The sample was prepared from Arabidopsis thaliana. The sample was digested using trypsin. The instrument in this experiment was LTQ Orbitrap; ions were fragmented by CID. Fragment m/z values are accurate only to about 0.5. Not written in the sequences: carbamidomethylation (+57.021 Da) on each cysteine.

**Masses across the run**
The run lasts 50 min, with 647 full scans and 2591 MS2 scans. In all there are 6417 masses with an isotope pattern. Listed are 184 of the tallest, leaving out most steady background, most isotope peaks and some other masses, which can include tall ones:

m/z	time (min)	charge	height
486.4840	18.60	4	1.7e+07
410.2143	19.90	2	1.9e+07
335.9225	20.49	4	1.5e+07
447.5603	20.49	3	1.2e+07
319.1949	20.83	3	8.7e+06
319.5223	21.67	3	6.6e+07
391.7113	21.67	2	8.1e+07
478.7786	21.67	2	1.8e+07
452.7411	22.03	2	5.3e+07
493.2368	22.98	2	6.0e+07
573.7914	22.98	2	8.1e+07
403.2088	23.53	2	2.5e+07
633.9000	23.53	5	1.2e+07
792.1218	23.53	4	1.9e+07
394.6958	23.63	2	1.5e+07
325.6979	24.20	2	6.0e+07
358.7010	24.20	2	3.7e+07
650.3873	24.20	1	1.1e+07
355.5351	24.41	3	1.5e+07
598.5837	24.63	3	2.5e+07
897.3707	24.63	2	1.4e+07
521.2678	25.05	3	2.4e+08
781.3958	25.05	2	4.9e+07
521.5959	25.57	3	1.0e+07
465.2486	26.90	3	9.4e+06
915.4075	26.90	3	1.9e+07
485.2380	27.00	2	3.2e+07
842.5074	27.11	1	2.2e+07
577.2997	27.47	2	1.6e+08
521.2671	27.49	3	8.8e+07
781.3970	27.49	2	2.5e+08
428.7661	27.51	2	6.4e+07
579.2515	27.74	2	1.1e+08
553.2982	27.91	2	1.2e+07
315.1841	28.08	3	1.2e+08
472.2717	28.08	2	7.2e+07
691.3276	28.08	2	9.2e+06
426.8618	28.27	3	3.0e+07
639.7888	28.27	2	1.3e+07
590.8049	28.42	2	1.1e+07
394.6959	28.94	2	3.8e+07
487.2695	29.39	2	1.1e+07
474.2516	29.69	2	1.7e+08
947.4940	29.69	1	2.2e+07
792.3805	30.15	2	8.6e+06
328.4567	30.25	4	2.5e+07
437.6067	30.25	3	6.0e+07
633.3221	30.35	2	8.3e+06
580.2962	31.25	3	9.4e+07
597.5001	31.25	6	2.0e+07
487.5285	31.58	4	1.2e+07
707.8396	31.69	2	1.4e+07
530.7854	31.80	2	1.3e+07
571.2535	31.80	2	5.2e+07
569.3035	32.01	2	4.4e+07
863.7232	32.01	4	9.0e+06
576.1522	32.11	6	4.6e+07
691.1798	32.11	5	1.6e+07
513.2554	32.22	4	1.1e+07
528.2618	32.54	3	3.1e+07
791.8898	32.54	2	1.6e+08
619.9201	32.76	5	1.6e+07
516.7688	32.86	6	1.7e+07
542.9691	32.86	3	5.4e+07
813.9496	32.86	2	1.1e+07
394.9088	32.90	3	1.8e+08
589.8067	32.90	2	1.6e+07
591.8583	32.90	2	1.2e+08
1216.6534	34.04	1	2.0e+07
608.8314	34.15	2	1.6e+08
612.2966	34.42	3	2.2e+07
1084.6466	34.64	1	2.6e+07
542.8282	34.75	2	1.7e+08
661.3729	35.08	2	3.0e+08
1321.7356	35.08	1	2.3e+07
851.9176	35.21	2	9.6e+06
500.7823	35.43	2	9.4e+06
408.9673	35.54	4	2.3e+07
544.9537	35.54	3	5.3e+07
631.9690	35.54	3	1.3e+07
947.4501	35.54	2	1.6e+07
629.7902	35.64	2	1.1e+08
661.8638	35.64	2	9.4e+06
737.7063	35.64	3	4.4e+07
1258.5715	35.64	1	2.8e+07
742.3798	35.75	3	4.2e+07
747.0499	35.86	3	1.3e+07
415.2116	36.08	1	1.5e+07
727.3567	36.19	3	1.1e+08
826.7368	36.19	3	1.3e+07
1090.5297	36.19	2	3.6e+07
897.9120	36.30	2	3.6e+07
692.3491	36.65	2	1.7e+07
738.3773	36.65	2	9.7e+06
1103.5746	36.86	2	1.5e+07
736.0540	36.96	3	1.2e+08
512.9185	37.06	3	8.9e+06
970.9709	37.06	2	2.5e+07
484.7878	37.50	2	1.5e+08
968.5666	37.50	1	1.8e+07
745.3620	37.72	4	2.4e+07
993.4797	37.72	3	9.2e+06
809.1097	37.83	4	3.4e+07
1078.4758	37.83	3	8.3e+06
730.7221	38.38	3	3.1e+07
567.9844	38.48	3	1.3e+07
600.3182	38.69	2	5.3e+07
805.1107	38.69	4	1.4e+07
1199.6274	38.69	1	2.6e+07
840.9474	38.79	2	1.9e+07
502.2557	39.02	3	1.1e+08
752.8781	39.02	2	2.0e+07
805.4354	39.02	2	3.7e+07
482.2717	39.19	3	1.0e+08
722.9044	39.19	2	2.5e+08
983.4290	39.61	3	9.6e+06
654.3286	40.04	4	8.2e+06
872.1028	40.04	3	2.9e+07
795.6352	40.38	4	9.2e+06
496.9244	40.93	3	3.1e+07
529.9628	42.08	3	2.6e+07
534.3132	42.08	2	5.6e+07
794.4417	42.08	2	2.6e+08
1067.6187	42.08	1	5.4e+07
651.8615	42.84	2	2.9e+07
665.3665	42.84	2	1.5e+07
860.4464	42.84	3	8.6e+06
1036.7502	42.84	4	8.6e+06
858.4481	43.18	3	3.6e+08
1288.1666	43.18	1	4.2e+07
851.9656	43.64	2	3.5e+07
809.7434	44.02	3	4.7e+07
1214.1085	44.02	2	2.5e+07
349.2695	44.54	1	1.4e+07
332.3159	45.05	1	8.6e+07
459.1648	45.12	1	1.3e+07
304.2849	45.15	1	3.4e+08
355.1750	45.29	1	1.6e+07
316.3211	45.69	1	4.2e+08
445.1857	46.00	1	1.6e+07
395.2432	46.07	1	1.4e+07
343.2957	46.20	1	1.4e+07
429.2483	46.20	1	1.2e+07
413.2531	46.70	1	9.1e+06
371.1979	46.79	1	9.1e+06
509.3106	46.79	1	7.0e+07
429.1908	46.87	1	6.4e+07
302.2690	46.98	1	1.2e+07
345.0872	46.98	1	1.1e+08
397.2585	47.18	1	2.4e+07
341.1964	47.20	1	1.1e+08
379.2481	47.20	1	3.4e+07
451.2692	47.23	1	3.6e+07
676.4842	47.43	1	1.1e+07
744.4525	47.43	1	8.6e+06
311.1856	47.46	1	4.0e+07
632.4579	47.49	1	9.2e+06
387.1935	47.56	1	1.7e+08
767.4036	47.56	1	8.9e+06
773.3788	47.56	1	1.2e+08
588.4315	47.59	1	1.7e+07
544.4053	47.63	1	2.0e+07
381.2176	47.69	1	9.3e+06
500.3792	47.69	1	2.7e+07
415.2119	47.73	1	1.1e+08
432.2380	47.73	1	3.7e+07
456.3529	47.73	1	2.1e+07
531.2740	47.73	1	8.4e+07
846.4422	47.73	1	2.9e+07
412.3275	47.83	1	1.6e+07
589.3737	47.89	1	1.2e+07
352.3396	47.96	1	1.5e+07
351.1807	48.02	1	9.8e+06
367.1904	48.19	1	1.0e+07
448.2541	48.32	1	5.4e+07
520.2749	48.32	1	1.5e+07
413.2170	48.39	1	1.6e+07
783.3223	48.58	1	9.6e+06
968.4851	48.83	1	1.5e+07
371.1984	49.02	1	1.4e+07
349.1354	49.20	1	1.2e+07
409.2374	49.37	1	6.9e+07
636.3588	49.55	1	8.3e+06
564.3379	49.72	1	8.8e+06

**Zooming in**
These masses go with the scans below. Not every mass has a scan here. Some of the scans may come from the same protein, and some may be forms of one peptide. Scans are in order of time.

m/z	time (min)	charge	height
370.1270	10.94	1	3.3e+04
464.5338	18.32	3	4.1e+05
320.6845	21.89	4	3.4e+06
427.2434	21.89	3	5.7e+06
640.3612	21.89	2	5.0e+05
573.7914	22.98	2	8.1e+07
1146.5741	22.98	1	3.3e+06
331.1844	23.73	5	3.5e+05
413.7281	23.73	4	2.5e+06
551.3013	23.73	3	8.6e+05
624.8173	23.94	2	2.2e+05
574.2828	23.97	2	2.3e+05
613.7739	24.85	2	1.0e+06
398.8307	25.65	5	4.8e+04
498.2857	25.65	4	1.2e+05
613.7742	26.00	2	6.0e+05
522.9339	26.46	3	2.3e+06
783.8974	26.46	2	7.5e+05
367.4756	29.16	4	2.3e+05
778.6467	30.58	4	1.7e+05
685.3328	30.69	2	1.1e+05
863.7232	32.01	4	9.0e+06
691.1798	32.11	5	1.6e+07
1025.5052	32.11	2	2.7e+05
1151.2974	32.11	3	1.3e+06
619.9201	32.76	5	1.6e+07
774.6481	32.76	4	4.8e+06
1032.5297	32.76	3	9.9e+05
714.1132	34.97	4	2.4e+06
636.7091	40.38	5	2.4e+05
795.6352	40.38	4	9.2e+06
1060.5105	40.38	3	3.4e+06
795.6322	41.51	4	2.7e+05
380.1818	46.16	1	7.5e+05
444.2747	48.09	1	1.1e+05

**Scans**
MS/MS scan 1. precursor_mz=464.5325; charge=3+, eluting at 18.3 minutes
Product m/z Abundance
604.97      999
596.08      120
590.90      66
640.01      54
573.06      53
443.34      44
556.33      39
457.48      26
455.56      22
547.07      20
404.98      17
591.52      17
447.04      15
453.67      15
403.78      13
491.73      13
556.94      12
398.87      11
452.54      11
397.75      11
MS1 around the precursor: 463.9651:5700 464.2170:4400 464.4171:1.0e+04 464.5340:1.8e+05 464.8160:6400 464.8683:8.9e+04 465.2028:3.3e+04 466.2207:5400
Assignment: LS(+79.97)ERTEM(+15.99)QSSK
Assignment confidence: 0.40
Alternative assignments: LSERTEM(+15.99)QSS(+79.97)K 0.15; LSERTEM(+15.99)QS(+79.97)SK 0.15
Source protein: Phototropin-2 (PHOT2, P93025), if the peptide is right
What each peak is (first sequence):
* 596.08 = y5
* 556.33 = y9^2+
* 640.01 = y10^2+
* 590.90 = y10-H3PO4^2+

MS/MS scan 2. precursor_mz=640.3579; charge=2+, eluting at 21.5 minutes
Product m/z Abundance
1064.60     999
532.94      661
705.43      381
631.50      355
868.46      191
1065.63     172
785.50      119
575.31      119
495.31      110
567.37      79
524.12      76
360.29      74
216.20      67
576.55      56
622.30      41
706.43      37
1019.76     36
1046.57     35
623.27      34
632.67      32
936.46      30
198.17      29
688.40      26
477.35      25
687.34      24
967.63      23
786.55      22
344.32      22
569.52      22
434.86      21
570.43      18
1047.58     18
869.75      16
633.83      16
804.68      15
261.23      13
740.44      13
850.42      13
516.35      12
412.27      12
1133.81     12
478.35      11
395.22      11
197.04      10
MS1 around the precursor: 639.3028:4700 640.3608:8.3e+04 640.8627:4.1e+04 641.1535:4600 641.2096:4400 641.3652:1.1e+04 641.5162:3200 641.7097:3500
Assignment: SKPVYPLPHNK
Assignment confidence: 0.99
Alternative assignments: none close
Source protein: Phototropin-2 (PHOT2, P93025)
What each peak is:
* 261.23 = y2
* 495.31 = y4
* 705.43 = y6
* 868.46 = y7
* 434.86 = y7^2+
* 967.63 = y8
* 1064.60 = y9
* 532.94 = y9^2+
* 216.20 = b2
* 412.27 = b4
* 575.31 = b5
* 785.50 = b7
* 1019.76 = b9
* 567.37 = b10^2+
* 477.35 = y4-H2O
* 687.34 = y6-H2O
* 688.40 = y6-NH3
* 1046.57 = y9-H2O
* 198.17 = b2-H2O
* 395.22 = b4-NH3
* 631.50 = precursor-H2O^2+
* 706.43 = y6 isotope
* 786.55 = b7 isotope
* 1065.63 = y9 isotope

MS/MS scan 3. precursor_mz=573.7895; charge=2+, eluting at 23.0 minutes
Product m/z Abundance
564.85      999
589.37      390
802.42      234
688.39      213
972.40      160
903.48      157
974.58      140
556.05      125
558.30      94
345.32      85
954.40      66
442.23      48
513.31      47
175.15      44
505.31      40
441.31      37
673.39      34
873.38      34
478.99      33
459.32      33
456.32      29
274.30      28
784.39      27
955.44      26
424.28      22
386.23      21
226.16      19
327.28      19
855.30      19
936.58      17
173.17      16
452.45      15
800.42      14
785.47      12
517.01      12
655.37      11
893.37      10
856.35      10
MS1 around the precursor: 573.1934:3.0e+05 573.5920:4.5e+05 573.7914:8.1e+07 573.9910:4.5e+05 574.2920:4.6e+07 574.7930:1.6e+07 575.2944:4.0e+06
Assignment: ATATNVDEAVR
Assignment confidence: 0.99
Alternative assignments: none close
Source protein: Phototropin-2 (PHOT2, P93025)
What each peak is:
* 175.15 = y1
* 274.30 = y2
* 589.37 = y5
* 688.39 = y6
* 903.48 = y8
* 974.58 = y9
* 173.17 = b2
* 459.32 = b5
* 558.30 = b6
* 673.39 = b7
* 873.38 = b9
* 972.40 = b10
* 456.32 = y4-H2O
* 478.99 = y9-H2O^2+
* 226.16 = b3-H2O
* 441.31 = b5-H2O
* 442.23 = b5-NH3
* 655.37 = b7-H2O
* 954.40 = b10-H2O
* 345.32 = y3 or b4
* 802.42 = y7 or b8
* 564.85 = precursor-H2O^2+

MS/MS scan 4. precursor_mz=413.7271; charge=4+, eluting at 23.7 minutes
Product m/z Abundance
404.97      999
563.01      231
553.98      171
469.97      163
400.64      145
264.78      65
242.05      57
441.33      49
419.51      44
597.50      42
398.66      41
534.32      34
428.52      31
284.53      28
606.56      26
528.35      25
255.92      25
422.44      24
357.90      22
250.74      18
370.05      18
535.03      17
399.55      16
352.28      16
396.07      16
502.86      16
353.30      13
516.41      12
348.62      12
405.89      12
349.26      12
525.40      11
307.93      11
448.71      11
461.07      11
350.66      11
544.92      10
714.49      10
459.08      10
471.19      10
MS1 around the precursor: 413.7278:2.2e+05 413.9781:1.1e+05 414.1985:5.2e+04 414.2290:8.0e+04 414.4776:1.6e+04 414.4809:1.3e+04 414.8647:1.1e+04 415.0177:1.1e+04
Assignment: KIQASGETVGLHHFK
Assignment confidence: 0.99
Alternative assignments: none close
Source protein: Phototropin-2 (PHOT2, P93025)
What each peak is:
* 419.51 = y7^2+
* 469.97 = y8^2+
* 563.01 = y10^2+
* 606.56 = y11^2+
* 404.97 = y11^3+
* 242.05 = b2
* 441.33 = b4
* 528.35 = b5
* 264.78 = b5^2+
* 357.90 = b7^2+
* 553.98 = y10-H2O^2+

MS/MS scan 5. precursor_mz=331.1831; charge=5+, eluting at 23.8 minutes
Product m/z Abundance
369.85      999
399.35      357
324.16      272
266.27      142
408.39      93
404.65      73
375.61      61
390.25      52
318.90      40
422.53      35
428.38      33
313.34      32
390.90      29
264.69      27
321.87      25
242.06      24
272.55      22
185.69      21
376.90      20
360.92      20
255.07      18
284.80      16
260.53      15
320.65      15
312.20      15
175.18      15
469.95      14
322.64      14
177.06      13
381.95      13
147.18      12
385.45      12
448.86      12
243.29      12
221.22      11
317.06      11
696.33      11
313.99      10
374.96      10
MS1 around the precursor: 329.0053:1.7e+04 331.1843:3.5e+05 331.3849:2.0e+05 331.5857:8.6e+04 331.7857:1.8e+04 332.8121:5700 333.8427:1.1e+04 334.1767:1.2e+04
The same neutral mass as scan 4, in a different charge state and at about the same time. The peaks in common include scan 4's b2, b5^2+ and y11^3+.
Assignment: KIQASGETVGLHHFK
Assignment confidence: 0.98
Alternative assignments: none close
Source protein: Phototropin-2 (PHOT2, P93025)
What each peak is:
* 375.61 = y10^3+
* 404.65 = y11^3+
* 428.38 = y12^3+
* 242.06 = b2
* 185.69 = b3^2+
* 264.69 = b5^2+
* 408.39 = b8^2+
* 399.35 = b8-H2O^2+
* 369.85 = y6^2+ or y10-H2O^3+

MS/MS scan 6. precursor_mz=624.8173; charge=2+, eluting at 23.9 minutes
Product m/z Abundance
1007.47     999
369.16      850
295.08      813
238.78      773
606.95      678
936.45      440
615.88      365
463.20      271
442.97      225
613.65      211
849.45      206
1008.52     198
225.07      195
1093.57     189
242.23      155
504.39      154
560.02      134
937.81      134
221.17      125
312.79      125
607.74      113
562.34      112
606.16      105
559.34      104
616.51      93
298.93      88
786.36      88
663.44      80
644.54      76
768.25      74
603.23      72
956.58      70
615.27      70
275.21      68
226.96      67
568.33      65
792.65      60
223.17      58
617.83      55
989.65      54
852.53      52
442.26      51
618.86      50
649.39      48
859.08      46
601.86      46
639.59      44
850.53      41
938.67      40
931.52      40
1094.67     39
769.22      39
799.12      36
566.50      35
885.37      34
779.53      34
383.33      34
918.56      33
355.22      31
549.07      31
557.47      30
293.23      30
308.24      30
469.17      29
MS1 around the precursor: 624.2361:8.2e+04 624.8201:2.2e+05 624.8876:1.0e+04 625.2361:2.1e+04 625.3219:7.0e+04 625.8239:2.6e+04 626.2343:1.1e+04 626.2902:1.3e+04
Assignment: IQASGETVGLHH
Assignment confidence: 0.99
Alternative assignments: none close
Source protein: Phototropin-2 (PHOT2, P93025)
What each peak is:
* 293.23 = y2
* 463.20 = y4
* 562.34 = y5
* 663.44 = y6
* 849.45 = y8
* 936.45 = y9
* 1007.47 = y10
* 504.39 = y10^2+
* 242.23 = b2
* 786.36 = b8
* 956.58 = b10
* 1093.57 = b11
* 275.21 = y2-H2O
* 559.34 = y11-H2O^2+
* 225.07 = b2-NH3
* 295.08 = b3-H2O
* 383.33 = b4-NH3
* 615.88 = precursor-H2O^2+
* 850.53 = y8 isotope
* 1008.52 = y10 isotope
* 1094.67 = b11 isotope

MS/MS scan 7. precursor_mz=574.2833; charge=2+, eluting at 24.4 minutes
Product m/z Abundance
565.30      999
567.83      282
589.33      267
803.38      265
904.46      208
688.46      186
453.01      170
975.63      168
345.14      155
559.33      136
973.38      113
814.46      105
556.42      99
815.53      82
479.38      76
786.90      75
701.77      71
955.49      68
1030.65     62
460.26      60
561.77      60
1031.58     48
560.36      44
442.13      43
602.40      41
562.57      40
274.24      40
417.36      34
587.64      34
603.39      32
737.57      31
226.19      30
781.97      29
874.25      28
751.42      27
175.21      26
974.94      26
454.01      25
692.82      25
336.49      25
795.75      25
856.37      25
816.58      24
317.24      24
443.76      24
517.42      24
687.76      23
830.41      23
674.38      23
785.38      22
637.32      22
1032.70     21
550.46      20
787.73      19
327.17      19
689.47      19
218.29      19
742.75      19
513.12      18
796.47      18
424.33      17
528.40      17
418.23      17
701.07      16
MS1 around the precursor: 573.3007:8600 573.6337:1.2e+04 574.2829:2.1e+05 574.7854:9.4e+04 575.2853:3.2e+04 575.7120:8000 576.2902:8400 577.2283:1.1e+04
Relative to scan 3, this peptide measures about 0.99 Da heavier. Shared peaks include that scan's y1, y2, y5 and y6.
Assignment: ATATN(+0.98)VDEAVR
Assignment confidence: 0.99
Alternative assignments: none close
Source protein: Phototropin-2 (PHOT2, P93025)
What each peak is:
* 175.21 = y1
* 274.24 = y2
* 589.33 = y5
* 688.46 = y6
* 904.46 = y8
* 453.01 = y8^2+
* 975.63 = y9
* 460.26 = b5
* 559.33 = b6
* 674.38 = b7
* 973.38 = b10
* 226.19 = b3-H2O
* 442.13 = b5-H2O
* 856.37 = b9-H2O
* 955.49 = b10-H2O
* 317.24 = a4
* 345.14 = b4 or y3
* 803.38 = y7 or b8
* 565.30 = precursor-H2O^2+
* 560.36 = b6 isotope
* 689.47 = y6 isotope

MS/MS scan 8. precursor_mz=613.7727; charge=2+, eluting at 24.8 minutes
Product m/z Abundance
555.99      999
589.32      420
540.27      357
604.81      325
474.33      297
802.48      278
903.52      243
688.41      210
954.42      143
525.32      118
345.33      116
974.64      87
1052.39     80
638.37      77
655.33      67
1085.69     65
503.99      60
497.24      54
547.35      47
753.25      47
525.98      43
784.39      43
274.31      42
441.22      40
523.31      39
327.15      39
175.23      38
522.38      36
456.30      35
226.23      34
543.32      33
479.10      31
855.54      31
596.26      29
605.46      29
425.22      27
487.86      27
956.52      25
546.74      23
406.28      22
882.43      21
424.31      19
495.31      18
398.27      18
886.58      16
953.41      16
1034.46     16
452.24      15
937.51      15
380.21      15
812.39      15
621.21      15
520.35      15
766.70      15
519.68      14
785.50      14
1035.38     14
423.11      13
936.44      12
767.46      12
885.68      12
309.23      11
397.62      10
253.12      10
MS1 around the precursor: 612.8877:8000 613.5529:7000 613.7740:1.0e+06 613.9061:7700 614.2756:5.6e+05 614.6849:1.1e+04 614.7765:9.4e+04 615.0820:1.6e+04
Against scan 3, the neutral mass is about 79.97 Da heavier. Shared peaks include scan 3's y1, y2, y5, y6, y8 and y9. Shifted by that mass: that scan's b6 to 638.37, b7 to 753.25, b9 to 953.41, b10 to 1052.39.
Assignment: AT(+79.97)ATNVDEAVR
Assignment confidence: 0.95
Alternative assignments: none close
Source protein: Phototropin-2 (PHOT2, P93025)
What each peak is:
* 175.23 = y1
* 274.31 = y2
* 345.33 = y3
* 474.33 = y4
* 589.32 = y5
* 688.41 = y6
* 802.48 = y7
* 903.52 = y8
* 974.64 = y9
* 487.86 = y9^2+
* 425.22 = b4
* 638.37 = b6
* 753.25 = b7
* 882.43 = b8
* 953.41 = b9
* 1052.39 = b10
* 456.30 = y4-H2O
* 956.52 = y9-H2O
* 226.23 = b3-H3PO4
* 327.15 = b4-H3PO4
* 441.22 = b5-H3PO4
* 540.27 = b6-H3PO4
* 655.33 = b7-H3PO4
* 784.39 = b8-H3PO4
* 855.54 = b9-H3PO4
* 954.42 = b10-H3PO4
* 604.81 = precursor-H2O^2+

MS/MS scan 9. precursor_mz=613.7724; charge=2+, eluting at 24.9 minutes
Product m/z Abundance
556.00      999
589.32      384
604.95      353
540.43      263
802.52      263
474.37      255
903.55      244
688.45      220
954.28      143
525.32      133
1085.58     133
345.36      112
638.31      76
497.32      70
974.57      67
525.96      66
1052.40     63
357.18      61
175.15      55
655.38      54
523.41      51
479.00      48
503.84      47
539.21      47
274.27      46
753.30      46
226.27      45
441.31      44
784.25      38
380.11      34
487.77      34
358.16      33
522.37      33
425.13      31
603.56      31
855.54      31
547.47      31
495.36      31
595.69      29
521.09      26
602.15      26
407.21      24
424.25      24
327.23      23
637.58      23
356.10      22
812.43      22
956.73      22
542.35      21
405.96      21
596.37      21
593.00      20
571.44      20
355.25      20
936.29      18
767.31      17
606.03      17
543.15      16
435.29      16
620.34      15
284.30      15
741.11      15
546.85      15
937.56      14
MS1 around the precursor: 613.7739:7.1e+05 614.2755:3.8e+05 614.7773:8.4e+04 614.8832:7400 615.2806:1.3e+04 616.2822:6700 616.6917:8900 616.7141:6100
Same precursor as scan 8 and at about the same time. The peaks in common include scan 8's y2, y3, y4, y5, y6, y7, y8 and y9.
Assignment: AT(+79.97)ATNVDEAVR
Assignment confidence: 0.98
Alternative assignments: none close
Source protein: Phototropin-2 (PHOT2, P93025)
What each peak is:
* 175.15 = y1
* 274.27 = y2
* 345.36 = y3
* 474.37 = y4
* 589.32 = y5
* 688.45 = y6
* 802.52 = y7
* 903.55 = y8
* 974.57 = y9
* 425.13 = b4
* 539.21 = b5
* 638.31 = b6
* 753.30 = b7
* 1052.40 = b10
* 226.27 = b3-H3PO4
* 327.23 = b4-H3PO4
* 407.21 = b4-H2O
* 441.31 = b5-H3PO4
* 540.43 = b6-H3PO4
* 620.34 = b6-H2O
* 655.38 = b7-H3PO4
* 855.54 = b9-H3PO4
* 604.95 = precursor-H2O^2+

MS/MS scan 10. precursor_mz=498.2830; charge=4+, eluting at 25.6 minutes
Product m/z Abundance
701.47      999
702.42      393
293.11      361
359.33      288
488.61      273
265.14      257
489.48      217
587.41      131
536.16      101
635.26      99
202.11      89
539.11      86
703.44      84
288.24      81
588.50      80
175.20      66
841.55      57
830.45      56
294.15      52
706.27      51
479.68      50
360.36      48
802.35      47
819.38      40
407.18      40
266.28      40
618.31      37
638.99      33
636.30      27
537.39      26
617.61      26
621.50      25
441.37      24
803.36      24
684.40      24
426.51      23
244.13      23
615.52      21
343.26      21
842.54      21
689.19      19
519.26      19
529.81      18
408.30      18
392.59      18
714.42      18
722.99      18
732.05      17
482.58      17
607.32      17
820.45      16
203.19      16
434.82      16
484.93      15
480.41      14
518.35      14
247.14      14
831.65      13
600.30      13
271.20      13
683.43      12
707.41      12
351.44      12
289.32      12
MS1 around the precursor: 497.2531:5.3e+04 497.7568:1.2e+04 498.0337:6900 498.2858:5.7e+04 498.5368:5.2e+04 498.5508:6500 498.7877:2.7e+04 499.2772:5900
Against scan 4, the neutral mass is about 338.22 Da heavier. The peaks in common include scan 4's b4 and b5^2+. Moved by the same mass, divided by the ion's charge: scan 4's y8^2+ to 638.99 (y11^2+ here).
Assignment: KIQASGETVGLHHFKPIK
Assignment confidence: 0.95
Alternative assignments: none close
Source protein: Phototropin-2 (PHOT2, P93025)
What each peak is:
* 539.11 = y9^2+
* 638.99 = y11^2+
* 488.61 = y13^3+
* 441.37 = b4
* 265.14 = b5^2+
* 293.11 = b6^2+

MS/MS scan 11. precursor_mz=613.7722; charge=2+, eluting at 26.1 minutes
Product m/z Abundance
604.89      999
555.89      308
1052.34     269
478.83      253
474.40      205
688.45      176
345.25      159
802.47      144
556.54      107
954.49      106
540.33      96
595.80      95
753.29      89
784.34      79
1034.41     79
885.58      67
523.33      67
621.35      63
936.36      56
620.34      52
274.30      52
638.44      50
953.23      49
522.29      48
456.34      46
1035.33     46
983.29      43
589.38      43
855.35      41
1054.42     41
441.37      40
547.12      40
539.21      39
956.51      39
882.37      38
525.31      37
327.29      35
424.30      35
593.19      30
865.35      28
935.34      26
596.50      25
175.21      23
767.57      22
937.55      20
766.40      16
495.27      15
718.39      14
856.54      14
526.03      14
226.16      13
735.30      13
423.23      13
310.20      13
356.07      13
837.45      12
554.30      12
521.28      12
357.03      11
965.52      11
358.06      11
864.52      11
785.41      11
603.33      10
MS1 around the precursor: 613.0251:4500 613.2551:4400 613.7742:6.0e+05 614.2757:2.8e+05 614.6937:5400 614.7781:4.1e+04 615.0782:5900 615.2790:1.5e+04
The same precursor as scan 9. A modification may sit on another residue here, which would move the fragments between the two sites. Shared peaks include that scan's b10, y1, y2, y3, y4, y5, y6 and y7.
Assignment: ATAT(+79.97)NVDEAVR
Assignment confidence: 0.95
Alternative assignments: none close
Source protein: Phototropin-2 (PHOT2, P93025)
What each peak is:
* 175.21 = y1
* 274.30 = y2
* 345.25 = y3
* 474.40 = y4
* 589.38 = y5
* 688.45 = y6
* 802.47 = y7
* 1054.42 = y9
* 539.21 = b5
* 638.44 = b6
* 753.29 = b7
* 882.37 = b8
* 953.23 = b9
* 1052.34 = b10
* 456.34 = y4-H2O
* 885.58 = y8-H3PO4
* 956.51 = y9-H3PO4
* 478.83 = y9-H3PO4^2+
* 441.37 = b5-H3PO4
* 522.29 = b5-NH3
* 540.33 = b6-H3PO4
* 620.34 = b6-H2O
* 621.35 = b6-NH3
* 865.35 = b8-NH3
* 855.35 = b9-H3PO4
* 935.34 = b9-H2O
* 936.36 = b9-NH3
* 954.49 = b10-H3PO4
* 1034.41 = b10-H2O
* 604.89 = precursor-H2O^2+
* 856.54 = b9-H3PO4 isotope
* 937.55 = b9-NH3 isotope

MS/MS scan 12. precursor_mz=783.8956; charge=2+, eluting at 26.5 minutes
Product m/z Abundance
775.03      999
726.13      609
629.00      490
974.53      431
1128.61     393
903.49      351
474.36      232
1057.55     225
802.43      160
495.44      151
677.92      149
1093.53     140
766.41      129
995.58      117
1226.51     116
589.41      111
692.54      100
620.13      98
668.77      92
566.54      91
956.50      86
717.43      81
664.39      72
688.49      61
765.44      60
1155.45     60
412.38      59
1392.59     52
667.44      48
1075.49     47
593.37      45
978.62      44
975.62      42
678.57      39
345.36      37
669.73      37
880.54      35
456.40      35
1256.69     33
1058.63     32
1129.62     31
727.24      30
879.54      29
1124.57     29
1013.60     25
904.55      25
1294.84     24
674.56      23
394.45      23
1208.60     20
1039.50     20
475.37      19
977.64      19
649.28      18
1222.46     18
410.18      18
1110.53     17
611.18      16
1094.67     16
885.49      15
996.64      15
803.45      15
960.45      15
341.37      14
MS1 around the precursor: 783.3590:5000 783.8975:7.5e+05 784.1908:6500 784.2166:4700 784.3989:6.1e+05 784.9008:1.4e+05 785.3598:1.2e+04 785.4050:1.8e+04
Against scan 8, the neutral mass is about 340.25 Da heavier. The peaks in common include that scan's y3, y4, y5, y6, y7, y8 and y9. Shifted by that mass: scan 8's b4 to 765.44 (b7 here), b6 to 978.62 (b9 here), b7 to 1093.53 (b10 here), b10 to 1392.59 (b13 here).
Assignment: LVKAT(+79.97)ATNVDEAVR
Assignment confidence: 0.99
Alternative assignments: none close
Source protein: Phototropin-2 (PHOT2, P93025)
What each peak is:
* 345.36 = y3
* 474.36 = y4
* 589.41 = y5
* 688.49 = y6
* 802.43 = y7
* 903.49 = y8
* 974.53 = y9
* 1155.45 = y10
* 1226.51 = y11
* 677.92 = y12^2+
* 412.38 = b4
* 593.37 = b5
* 664.39 = b6
* 765.44 = b7
* 879.54 = b8
* 978.62 = b9
* 1093.53 = b10
* 1392.59 = b13
* 456.40 = y4-H2O
* 885.49 = y8-H2O
* 956.50 = y9-H2O
* 1057.55 = y10-H3PO4
* 1128.61 = y11-H3PO4
* 1208.60 = y11-H2O
* 1256.69 = y12-H3PO4
* 629.00 = y12-H3PO4^2+
* 668.77 = y12-H2O^2+
* 678.57 = y13-H3PO4^2+
* 394.45 = b4-H2O
* 495.44 = b5-H3PO4
* 566.54 = b6-H3PO4
* 667.44 = b7-H3PO4
* 880.54 = b9-H3PO4
* 995.58 = b10-H3PO4
* 1075.49 = b10-H2O
* 1124.57 = b11-H3PO4
* 1294.84 = b13-H3PO4
* 775.03 = precursor-H2O^2+
* 475.37 = y4 isotope
* 803.45 = y7 isotope
* 904.55 = y8 isotope
* 975.62 = y9 isotope
* 996.64 = b10-H3PO4 isotope
* 1058.63 = y10-H3PO4 isotope
* 1094.67 = b10 isotope
* 1129.62 = y11-H3PO4 isotope

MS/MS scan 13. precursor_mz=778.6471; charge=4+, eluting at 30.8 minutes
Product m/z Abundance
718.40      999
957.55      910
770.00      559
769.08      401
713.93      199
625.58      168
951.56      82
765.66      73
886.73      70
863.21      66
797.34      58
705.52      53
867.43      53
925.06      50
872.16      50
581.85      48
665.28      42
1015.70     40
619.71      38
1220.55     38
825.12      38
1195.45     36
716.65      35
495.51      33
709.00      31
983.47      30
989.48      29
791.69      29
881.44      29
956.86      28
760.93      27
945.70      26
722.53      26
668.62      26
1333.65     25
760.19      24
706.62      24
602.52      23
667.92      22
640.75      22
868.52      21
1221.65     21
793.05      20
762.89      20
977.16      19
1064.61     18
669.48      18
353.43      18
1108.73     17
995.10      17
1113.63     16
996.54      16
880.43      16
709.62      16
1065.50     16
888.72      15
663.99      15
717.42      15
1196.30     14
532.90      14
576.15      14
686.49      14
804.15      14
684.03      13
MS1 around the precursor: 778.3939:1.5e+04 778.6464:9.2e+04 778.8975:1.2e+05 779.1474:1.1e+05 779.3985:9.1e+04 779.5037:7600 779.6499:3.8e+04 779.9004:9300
Assignment: ELPDANTRPEDLW(+15.99)AAHSKPVYPLPHNK
Assignment confidence: 0.40
Alternative assignments: ELPDANTRPEDLWAAH(+15.99)SKPVYPLPHNK 0.25
Source protein: Phototropin-2 (PHOT2, P93025), if the peptide is right
What each peak is (first sequence):
* 705.52 = y6
* 709.00 = y12^2+
* 625.58 = y16^3+
* 957.55 = y25^3+
* 1220.55 = b11-H2O
* 1333.65 = b12-H2O
* 706.62 = y6 isotope
* 1221.65 = b11-H2O isotope

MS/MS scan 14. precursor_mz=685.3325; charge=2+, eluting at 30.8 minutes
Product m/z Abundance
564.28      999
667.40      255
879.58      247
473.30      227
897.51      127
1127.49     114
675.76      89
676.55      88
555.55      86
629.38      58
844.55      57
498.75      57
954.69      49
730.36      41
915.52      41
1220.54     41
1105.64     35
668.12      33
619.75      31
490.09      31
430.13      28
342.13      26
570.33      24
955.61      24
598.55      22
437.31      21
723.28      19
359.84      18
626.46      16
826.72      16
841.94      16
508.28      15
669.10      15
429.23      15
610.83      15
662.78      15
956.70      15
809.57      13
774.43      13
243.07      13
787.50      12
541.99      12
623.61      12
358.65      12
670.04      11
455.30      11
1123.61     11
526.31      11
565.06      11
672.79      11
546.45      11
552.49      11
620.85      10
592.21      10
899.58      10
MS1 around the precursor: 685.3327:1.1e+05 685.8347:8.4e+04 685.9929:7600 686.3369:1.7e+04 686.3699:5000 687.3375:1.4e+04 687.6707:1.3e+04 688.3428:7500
Assignment: ELPDANTRPEDL
Assignment confidence: 0.99
Alternative assignments: none close
Source protein: Phototropin-2 (PHOT2, P93025)
What each peak is:
* 473.30 = y4
* 629.38 = y5
* 730.36 = y6
* 844.55 = y7
* 915.52 = y8
* 1127.49 = y10
* 564.28 = y10^2+
* 897.51 = b8
* 1123.61 = b10
* 555.55 = y10-H2O^2+
* 437.31 = b4-H2O
* 879.58 = b8-H2O
* 1105.64 = b10-H2O
* 1220.54 = b11-H2O

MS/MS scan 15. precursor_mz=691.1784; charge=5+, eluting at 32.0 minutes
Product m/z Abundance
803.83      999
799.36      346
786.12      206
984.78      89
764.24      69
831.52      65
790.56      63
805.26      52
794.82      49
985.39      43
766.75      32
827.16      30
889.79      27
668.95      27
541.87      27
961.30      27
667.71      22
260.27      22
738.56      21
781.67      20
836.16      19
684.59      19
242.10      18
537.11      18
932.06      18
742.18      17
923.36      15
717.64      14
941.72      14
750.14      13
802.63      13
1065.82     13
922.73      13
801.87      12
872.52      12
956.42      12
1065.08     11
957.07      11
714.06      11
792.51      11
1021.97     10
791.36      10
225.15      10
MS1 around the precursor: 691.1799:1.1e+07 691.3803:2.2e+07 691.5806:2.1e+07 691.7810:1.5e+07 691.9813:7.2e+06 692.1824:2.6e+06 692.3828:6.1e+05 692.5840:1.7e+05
Assignment: IQASGETVGLHHFKPIKPLGSGDTGSVHLVELK
Assignment confidence: 0.90
Alternative assignments: none close
Source protein: Phototropin-2 (PHOT2, P93025)
What each peak is:
* 260.27 = y2
* 738.56 = y6
* 541.87 = y10^2+
* 805.26 = y16^2+
* 889.79 = y25^3+
* 786.12 = b8

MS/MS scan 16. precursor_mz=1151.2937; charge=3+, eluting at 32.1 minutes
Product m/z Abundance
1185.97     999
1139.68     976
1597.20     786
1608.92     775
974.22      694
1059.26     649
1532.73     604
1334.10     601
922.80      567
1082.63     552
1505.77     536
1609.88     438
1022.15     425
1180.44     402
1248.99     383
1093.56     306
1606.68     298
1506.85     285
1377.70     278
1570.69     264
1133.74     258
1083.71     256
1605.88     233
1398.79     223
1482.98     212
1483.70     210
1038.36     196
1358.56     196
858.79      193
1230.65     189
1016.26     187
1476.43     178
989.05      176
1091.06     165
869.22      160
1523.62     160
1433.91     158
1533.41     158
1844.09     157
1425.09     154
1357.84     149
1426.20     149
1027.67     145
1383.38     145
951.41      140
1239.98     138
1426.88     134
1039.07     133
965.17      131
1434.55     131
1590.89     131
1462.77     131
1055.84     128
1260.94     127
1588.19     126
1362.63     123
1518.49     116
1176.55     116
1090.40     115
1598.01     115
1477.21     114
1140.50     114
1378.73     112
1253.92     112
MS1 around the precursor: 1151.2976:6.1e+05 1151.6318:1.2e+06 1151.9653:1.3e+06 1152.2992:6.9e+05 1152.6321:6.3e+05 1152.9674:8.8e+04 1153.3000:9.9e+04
Assignment: IQASGETVGLHHFKPIKPLGSGDTGSVHLVELK
Assignment confidence: 0.99
Alternative assignments: none close
Source protein: Phototropin-2 (PHOT2, P93025)
What each peak is:
* 1082.63 = y10
* 1398.79 = y14
* 1608.92 = y16
* 869.22 = y17^2+
* 974.22 = y19^2+
* 1038.36 = y20^2+
* 1180.44 = y22^2+
* 1248.99 = y23^2+
* 1334.10 = y25^2+
* 1383.38 = y26^2+
* 1433.91 = y27^2+
* 1570.69 = y30^2+
* 1605.88 = y31^2+
* 1093.56 = b11
* 1230.65 = b12
* 1377.70 = b13
* 1505.77 = b14
* 858.79 = b16^2+
* 1844.09 = b17
* 1027.67 = b19^2+
* 1185.97 = b23^2+
* 1357.84 = b27^2+
* 1482.98 = b29^2+
* 1532.73 = b30^2+
* 1022.15 = b30^3+
* 1597.20 = b31^2+
* 1590.89 = y16-H2O
* 965.17 = y19-H2O^2+
* 922.80 = b17^2+ or y26^3+
* 1083.71 = y10 isotope
* 1378.73 = b13 isotope
* 1506.85 = b14 isotope
* 1609.88 = y16 isotope

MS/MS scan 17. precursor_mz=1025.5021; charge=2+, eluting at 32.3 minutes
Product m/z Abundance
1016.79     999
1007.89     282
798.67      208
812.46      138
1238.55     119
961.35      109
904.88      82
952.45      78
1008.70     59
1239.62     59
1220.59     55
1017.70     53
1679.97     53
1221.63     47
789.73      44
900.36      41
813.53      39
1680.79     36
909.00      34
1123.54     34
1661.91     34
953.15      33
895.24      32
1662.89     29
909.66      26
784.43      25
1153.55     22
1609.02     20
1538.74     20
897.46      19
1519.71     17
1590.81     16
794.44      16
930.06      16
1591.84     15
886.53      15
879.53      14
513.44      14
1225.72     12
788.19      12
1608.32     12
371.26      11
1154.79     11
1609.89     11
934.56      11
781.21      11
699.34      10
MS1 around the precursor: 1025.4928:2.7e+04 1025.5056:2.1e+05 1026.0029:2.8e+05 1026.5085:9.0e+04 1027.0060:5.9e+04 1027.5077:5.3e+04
Compared with scan 14, the neutral mass is about 680.34 Da heavier. Shared peaks include scan 14's b8 and b10. Shifted by that mass, divided by the ion's charge: scan 14's y4 to 1153.55 (y10 here), y10^2+ to 904.88 (y16^2+ here).
Assignment: ELPDANTRPEDLWAAHSK
Assignment confidence: 0.99
Alternative assignments: none close
Source protein: Phototropin-2 (PHOT2, P93025)
What each peak is:
* 371.26 = y3
* 699.34 = y6
* 812.46 = y7
* 1153.55 = y10
* 798.67 = y14^2+
* 904.88 = y16^2+
* 961.35 = y17^2+
* 897.46 = b8
* 1123.54 = b10
* 1238.55 = b11
* 1609.02 = b14
* 1679.97 = b15
* 909.00 = b16^2+
* 1220.59 = b11-H2O
* 1519.71 = b13-H2O
* 1661.91 = b15-H2O
* 1016.79 = precursor-H2O^2+
* 813.53 = y7 isotope
* 1239.62 = b11 isotope
* 1609.89 = b14 isotope
* 1680.79 = b15 isotope

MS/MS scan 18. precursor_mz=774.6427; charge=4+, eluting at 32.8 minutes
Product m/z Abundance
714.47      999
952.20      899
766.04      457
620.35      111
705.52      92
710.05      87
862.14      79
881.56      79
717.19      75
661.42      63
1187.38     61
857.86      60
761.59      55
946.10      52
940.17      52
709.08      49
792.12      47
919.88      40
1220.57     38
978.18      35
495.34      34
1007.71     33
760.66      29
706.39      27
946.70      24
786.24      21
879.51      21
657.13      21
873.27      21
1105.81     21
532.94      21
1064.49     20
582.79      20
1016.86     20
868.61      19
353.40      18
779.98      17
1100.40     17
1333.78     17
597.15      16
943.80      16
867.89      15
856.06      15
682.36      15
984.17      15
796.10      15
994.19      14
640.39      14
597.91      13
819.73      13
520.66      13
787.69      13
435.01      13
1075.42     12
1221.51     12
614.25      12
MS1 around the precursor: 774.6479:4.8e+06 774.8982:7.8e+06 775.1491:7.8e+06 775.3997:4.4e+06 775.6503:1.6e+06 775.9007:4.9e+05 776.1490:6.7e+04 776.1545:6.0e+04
Against scan 2, this peptide measures about 1815.84 Da heavier. Recurring here: scan 2's y4, y6 and y9^2+.
Assignment: ELPDANTRPEDLWAAHSKPVYPLPHNK
Assignment confidence: 0.99
Alternative assignments: none close
Source protein: Phototropin-2 (PHOT2, P93025)
What each peak is:
* 495.34 = y4
* 705.52 = y6
* 532.94 = y9^2+
* 709.08 = y12^2+
* 873.27 = y15^2+
* 879.51 = b8-H2O
* 1220.57 = b11-H2O
* 1007.71 = b18-H2O^2+
* 952.20 = y25^3+ or b17^2+
* 706.39 = y6 isotope
* 1221.51 = b11-H2O isotope

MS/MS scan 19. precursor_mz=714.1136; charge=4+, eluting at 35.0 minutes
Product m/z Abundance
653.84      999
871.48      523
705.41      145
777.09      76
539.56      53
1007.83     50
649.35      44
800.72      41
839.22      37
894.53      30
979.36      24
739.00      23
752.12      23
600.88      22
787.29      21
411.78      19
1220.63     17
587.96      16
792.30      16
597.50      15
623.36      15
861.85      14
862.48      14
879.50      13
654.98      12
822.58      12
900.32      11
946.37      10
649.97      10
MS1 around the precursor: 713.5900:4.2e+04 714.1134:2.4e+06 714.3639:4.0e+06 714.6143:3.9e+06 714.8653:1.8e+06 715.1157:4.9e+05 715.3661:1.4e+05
Assignment: PDANTRPEDLWAAHSKPVYPLPHNK
Assignment confidence: 0.50
Alternative assignments: none close
Source protein: Phototropin-2 (PHOT2, P93025), if the peptide is right
What each peak is:
* 705.41 = y6
* 752.12 = b7
* 979.36 = b9-NH3

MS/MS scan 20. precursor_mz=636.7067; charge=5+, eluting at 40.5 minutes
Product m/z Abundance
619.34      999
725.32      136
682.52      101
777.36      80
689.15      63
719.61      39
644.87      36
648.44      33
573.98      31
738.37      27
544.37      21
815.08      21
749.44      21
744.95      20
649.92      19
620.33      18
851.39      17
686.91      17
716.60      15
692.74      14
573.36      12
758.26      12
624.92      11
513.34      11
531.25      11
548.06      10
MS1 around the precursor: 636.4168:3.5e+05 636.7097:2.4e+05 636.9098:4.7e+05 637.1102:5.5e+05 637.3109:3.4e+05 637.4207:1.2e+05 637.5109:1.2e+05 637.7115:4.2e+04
Assignment: GELQYFIGVQLDGSDHVEPLQNRLS(+79.97)ER
Assignment confidence: 0.20
Alternative assignments: GELQYFIGVQLDGS(+79.97)DHVEPLQNRLSER 0.15
Source protein: Phototropin-2 (PHOT2, P93025), if the peptide is right
What each peak is (first sequence):
* 644.87 = y16^3+
* 725.32 = y18^3+
* 738.37 = b6
* 682.52 = y17^3+ or b12^2+

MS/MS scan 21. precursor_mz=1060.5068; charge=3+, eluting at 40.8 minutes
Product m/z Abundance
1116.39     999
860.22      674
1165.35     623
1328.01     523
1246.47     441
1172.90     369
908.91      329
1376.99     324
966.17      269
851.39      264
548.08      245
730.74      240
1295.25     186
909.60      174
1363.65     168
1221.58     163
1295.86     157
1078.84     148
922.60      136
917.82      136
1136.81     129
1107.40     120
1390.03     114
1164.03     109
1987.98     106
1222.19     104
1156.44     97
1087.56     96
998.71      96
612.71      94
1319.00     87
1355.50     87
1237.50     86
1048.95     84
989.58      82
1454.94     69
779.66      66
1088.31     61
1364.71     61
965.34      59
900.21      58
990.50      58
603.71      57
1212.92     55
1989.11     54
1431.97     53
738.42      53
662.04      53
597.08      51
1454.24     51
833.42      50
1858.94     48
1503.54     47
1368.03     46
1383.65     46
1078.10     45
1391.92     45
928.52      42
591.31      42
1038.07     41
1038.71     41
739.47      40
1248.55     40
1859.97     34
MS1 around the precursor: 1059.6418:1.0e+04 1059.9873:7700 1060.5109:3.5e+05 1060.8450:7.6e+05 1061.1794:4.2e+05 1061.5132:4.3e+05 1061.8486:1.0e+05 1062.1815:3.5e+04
Assignment: GELQYFIGVQLDGSDHVEPLQNRLS(+79.97)ER
Assignment confidence: 0.85
Alternative assignments: none close
Source protein: Phototropin-2 (PHOT2, P93025)
What each peak is:
* 597.08 = y9^2+
* 779.66 = y12^2+
* 908.91 = y15^2+
* 1136.81 = y19^2+
* 1165.35 = y20^2+
* 1221.58 = y21^2+
* 1295.25 = y22^2+
* 1376.99 = y23^2+
* 998.71 = y25^3+
* 591.31 = b5
* 738.42 = b6
* 851.39 = b7
* 1248.55 = b11
* 1363.65 = b12
* 1858.94 = b17
* 1987.98 = b18
* 1164.03 = b21^2+
* 1355.50 = b24^2+
* 1503.54 = b26^2+
* 965.34 = y7-NH3
* 662.04 = y11-H3PO4^2+
* 730.74 = y12-H3PO4^2+
* 860.22 = y15-H3PO4^2+
* 917.82 = y16-H3PO4^2+
* 1038.07 = y18-H3PO4^2+
* 1078.10 = y18-H2O^2+
* 1116.39 = y20-H3PO4^2+
* 1172.90 = y21-H3PO4^2+
* 1246.47 = y22-H3PO4^2+
* 1328.01 = y23-H3PO4^2+
* 1391.92 = y24-H3PO4^2+
* 833.42 = b7-H2O
* 989.58 = b9-H2O
* 1390.03 = b25-H3PO4^2+
* 1454.24 = b26-H3PO4^2+
* 548.08 = y9-H3PO4^2+ or y8^2+
* 966.17 = y25-H3PO4^3+ or y16^2+
* 1156.44 = y20-H2O^2+ or y20-NH3^2+
* 1364.71 = b12 isotope
* 1859.97 = b17 isotope
* 1989.11 = b18 isotope

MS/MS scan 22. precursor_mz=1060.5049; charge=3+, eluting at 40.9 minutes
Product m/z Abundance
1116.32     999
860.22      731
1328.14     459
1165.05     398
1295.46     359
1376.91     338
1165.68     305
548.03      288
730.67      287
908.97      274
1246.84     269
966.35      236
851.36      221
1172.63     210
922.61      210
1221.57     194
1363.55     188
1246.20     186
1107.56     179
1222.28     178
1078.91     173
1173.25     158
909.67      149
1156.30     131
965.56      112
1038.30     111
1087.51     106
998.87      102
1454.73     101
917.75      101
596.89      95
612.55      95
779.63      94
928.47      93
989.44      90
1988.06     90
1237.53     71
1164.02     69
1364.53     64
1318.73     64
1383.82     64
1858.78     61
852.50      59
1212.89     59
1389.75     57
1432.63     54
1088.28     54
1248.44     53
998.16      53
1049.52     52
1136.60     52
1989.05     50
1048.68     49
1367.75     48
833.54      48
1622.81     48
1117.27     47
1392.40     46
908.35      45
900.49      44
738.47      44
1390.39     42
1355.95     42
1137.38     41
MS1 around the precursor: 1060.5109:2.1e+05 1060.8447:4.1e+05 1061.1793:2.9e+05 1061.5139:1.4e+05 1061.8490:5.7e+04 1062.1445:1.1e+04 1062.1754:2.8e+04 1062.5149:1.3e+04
The same precursor as scan 21 and at about the same time. Recurring here: scan 21's y12^2+, y15^2+, y19^2+, y20^2+, y21^2+, y22^2+, y23^2+ and y25^3+.
Assignment: GELQYFIGVQLDGSDHVEPLQNRLS(+79.97)ER
Assignment confidence: 0.90
Alternative assignments: none close
Source protein: Phototropin-2 (PHOT2, P93025)
What each peak is:
* 596.89 = y9^2+
* 779.63 = y12^2+
* 908.97 = y15^2+
* 966.35 = y16^2+
* 1136.60 = y19^2+
* 1165.05 = y20^2+
* 1221.57 = y21^2+
* 1295.46 = y22^2+
* 1376.91 = y23^2+
* 998.87 = y25^3+
* 738.47 = b6
* 851.36 = b7
* 908.35 = b8
* 1363.55 = b12
* 1622.81 = b15
* 1858.78 = b17
* 1988.06 = b18
* 965.56 = y7-NH3
* 612.55 = y10-H3PO4^2+
* 730.67 = y12-H3PO4^2+
* 860.22 = y15-H3PO4^2+
* 917.75 = y16-H3PO4^2+
* 1038.30 = y18-H3PO4^2+
* 1116.32 = y20-H3PO4^2+
* 1156.30 = y20-H2O^2+
* 1172.63 = y21-H3PO4^2+
* 1246.20 = y22-H3PO4^2+
* 1328.14 = y23-H3PO4^2+
* 1367.75 = y23-H2O^2+
* 928.47 = y24-H3PO4^3+
* 833.54 = b7-H2O
* 989.44 = b9-H2O
* 1389.75 = b25-H3PO4^2+
* 1107.56 = a10
* 852.50 = b7 isotope
* 1364.53 = b12 isotope
* 1989.05 = b18 isotope

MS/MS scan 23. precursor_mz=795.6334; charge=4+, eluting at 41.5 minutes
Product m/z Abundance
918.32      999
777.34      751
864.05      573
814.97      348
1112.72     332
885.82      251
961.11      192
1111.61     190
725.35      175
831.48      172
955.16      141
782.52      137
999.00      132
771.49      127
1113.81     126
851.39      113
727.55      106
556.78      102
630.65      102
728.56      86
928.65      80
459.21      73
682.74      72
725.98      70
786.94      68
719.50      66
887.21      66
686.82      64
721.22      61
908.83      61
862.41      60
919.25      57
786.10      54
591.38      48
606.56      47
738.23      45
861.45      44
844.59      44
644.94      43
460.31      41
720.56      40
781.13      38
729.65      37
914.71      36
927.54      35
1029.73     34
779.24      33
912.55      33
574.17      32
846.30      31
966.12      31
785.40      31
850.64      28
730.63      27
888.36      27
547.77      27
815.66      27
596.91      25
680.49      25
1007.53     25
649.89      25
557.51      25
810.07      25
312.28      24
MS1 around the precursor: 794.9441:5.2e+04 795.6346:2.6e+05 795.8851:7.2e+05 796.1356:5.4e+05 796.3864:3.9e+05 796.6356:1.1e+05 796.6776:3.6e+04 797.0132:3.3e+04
Same neutral mass as scan 21, at another charge. A modification may sit on another residue here, which would move the fragments between the two sites. Recurring here: that scan's b5, b6 and b7.
Assignment: GELQYFIGVQLDGS(+79.97)DHVEPLQNRLSER
Assignment confidence: 0.65
Alternative assignments: GELQYFIGVQLDGSDHVEPLQNRLS(+79.97)ER 0.10
Source protein: Phototropin-2 (PHOT2, P93025), if the peptide is right
What each peak is (first sequence):
* 1112.72 = y9
* 556.78 = y9^2+
* 725.35 = y18^3+
* 777.34 = y20^3+
* 814.97 = y21^3+
* 864.05 = y22^3+
* 918.32 = y23^3+
* 591.38 = b5
* 738.23 = b6
* 851.39 = b7
* 1007.53 = b9
* 831.48 = y14-H3PO4^2+ or y22-H3PO4^3+
* 961.11 = b17-H2O^2+ or y24^3+
* 771.49 = precursor-H3PO4^4+
* 1113.81 = y9 isotope

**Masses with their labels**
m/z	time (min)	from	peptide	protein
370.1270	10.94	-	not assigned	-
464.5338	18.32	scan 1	LS(+79.97)ERTEM(+15.99)QSSK (only a guess)	PHOT2, if the peptide is right
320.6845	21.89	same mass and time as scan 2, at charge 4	SKPVYPLPHNK	PHOT2
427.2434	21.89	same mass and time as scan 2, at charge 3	SKPVYPLPHNK	PHOT2
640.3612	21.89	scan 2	SKPVYPLPHNK	PHOT2
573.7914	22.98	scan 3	ATATNVDEAVR	PHOT2
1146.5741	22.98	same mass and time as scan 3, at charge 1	ATATNVDEAVR	PHOT2
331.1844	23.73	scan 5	KIQASGETVGLHHFK	PHOT2
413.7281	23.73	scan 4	KIQASGETVGLHHFK	PHOT2
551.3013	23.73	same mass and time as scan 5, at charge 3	KIQASGETVGLHHFK	PHOT2
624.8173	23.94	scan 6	IQASGETVGLHH	PHOT2
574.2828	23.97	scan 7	ATATN(+0.98)VDEAVR	PHOT2
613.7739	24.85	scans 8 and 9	AT(+79.97)ATNVDEAVR	PHOT2
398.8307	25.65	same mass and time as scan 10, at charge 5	KIQASGETVGLHHFKPIK	PHOT2
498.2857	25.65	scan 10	KIQASGETVGLHHFKPIK	PHOT2
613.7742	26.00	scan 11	ATAT(+79.97)NVDEAVR	PHOT2
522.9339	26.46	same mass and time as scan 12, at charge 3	LVKAT(+79.97)ATNVDEAVR	PHOT2
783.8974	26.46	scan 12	LVKAT(+79.97)ATNVDEAVR	PHOT2
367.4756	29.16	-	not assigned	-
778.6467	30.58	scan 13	ELPDANTRPEDLW(+15.99)AAHSKPVYPLPHNK (only a guess)	PHOT2, if the peptide is right
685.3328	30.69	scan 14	ELPDANTRPEDL	PHOT2
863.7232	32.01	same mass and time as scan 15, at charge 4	IQASGETVGLHHFKPIKPLGSGDTGSVHLVELK	PHOT2
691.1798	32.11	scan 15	IQASGETVGLHHFKPIKPLGSGDTGSVHLVELK	PHOT2
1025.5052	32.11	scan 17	ELPDANTRPEDLWAAHSK	PHOT2
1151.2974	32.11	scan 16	IQASGETVGLHHFKPIKPLGSGDTGSVHLVELK	PHOT2
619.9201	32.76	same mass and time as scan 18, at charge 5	ELPDANTRPEDLWAAHSKPVYPLPHNK	PHOT2
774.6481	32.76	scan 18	ELPDANTRPEDLWAAHSKPVYPLPHNK	PHOT2
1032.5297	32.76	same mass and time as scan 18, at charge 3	ELPDANTRPEDLWAAHSKPVYPLPHNK	PHOT2
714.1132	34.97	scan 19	PDANTRPEDLWAAHSKPVYPLPHNK (only a guess)	PHOT2, if the peptide is right
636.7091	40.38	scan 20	GELQYFIGVQLDGSDHVEPLQNRLS(+79.97)ER (only a guess)	PHOT2, if the peptide is right
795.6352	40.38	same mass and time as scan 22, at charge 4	GELQYFIGVQLDGSDHVEPLQNRLS(+79.97)ER	PHOT2
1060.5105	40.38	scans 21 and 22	GELQYFIGVQLDGSDHVEPLQNRLS(+79.97)ER	PHOT2
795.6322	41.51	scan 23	GELQYFIGVQLDGS(+79.97)DHVEPLQNRLSER (uncertain)	PHOT2, if the peptide is right
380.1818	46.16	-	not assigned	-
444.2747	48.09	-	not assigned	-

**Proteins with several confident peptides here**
- Scans 2, 3, 4, 5, 6, 7, 8, 9, 10, 11, 12, 14, 15, 16, 17, 18, 21 and 22: 11 peptides of Phototropin-2 (PHOT2, P93025). These scans cover residues 480-506, 514-554 and 564-597 of its 915 residues. Scans 1, 13, 19, 20 and 23 may belong here too.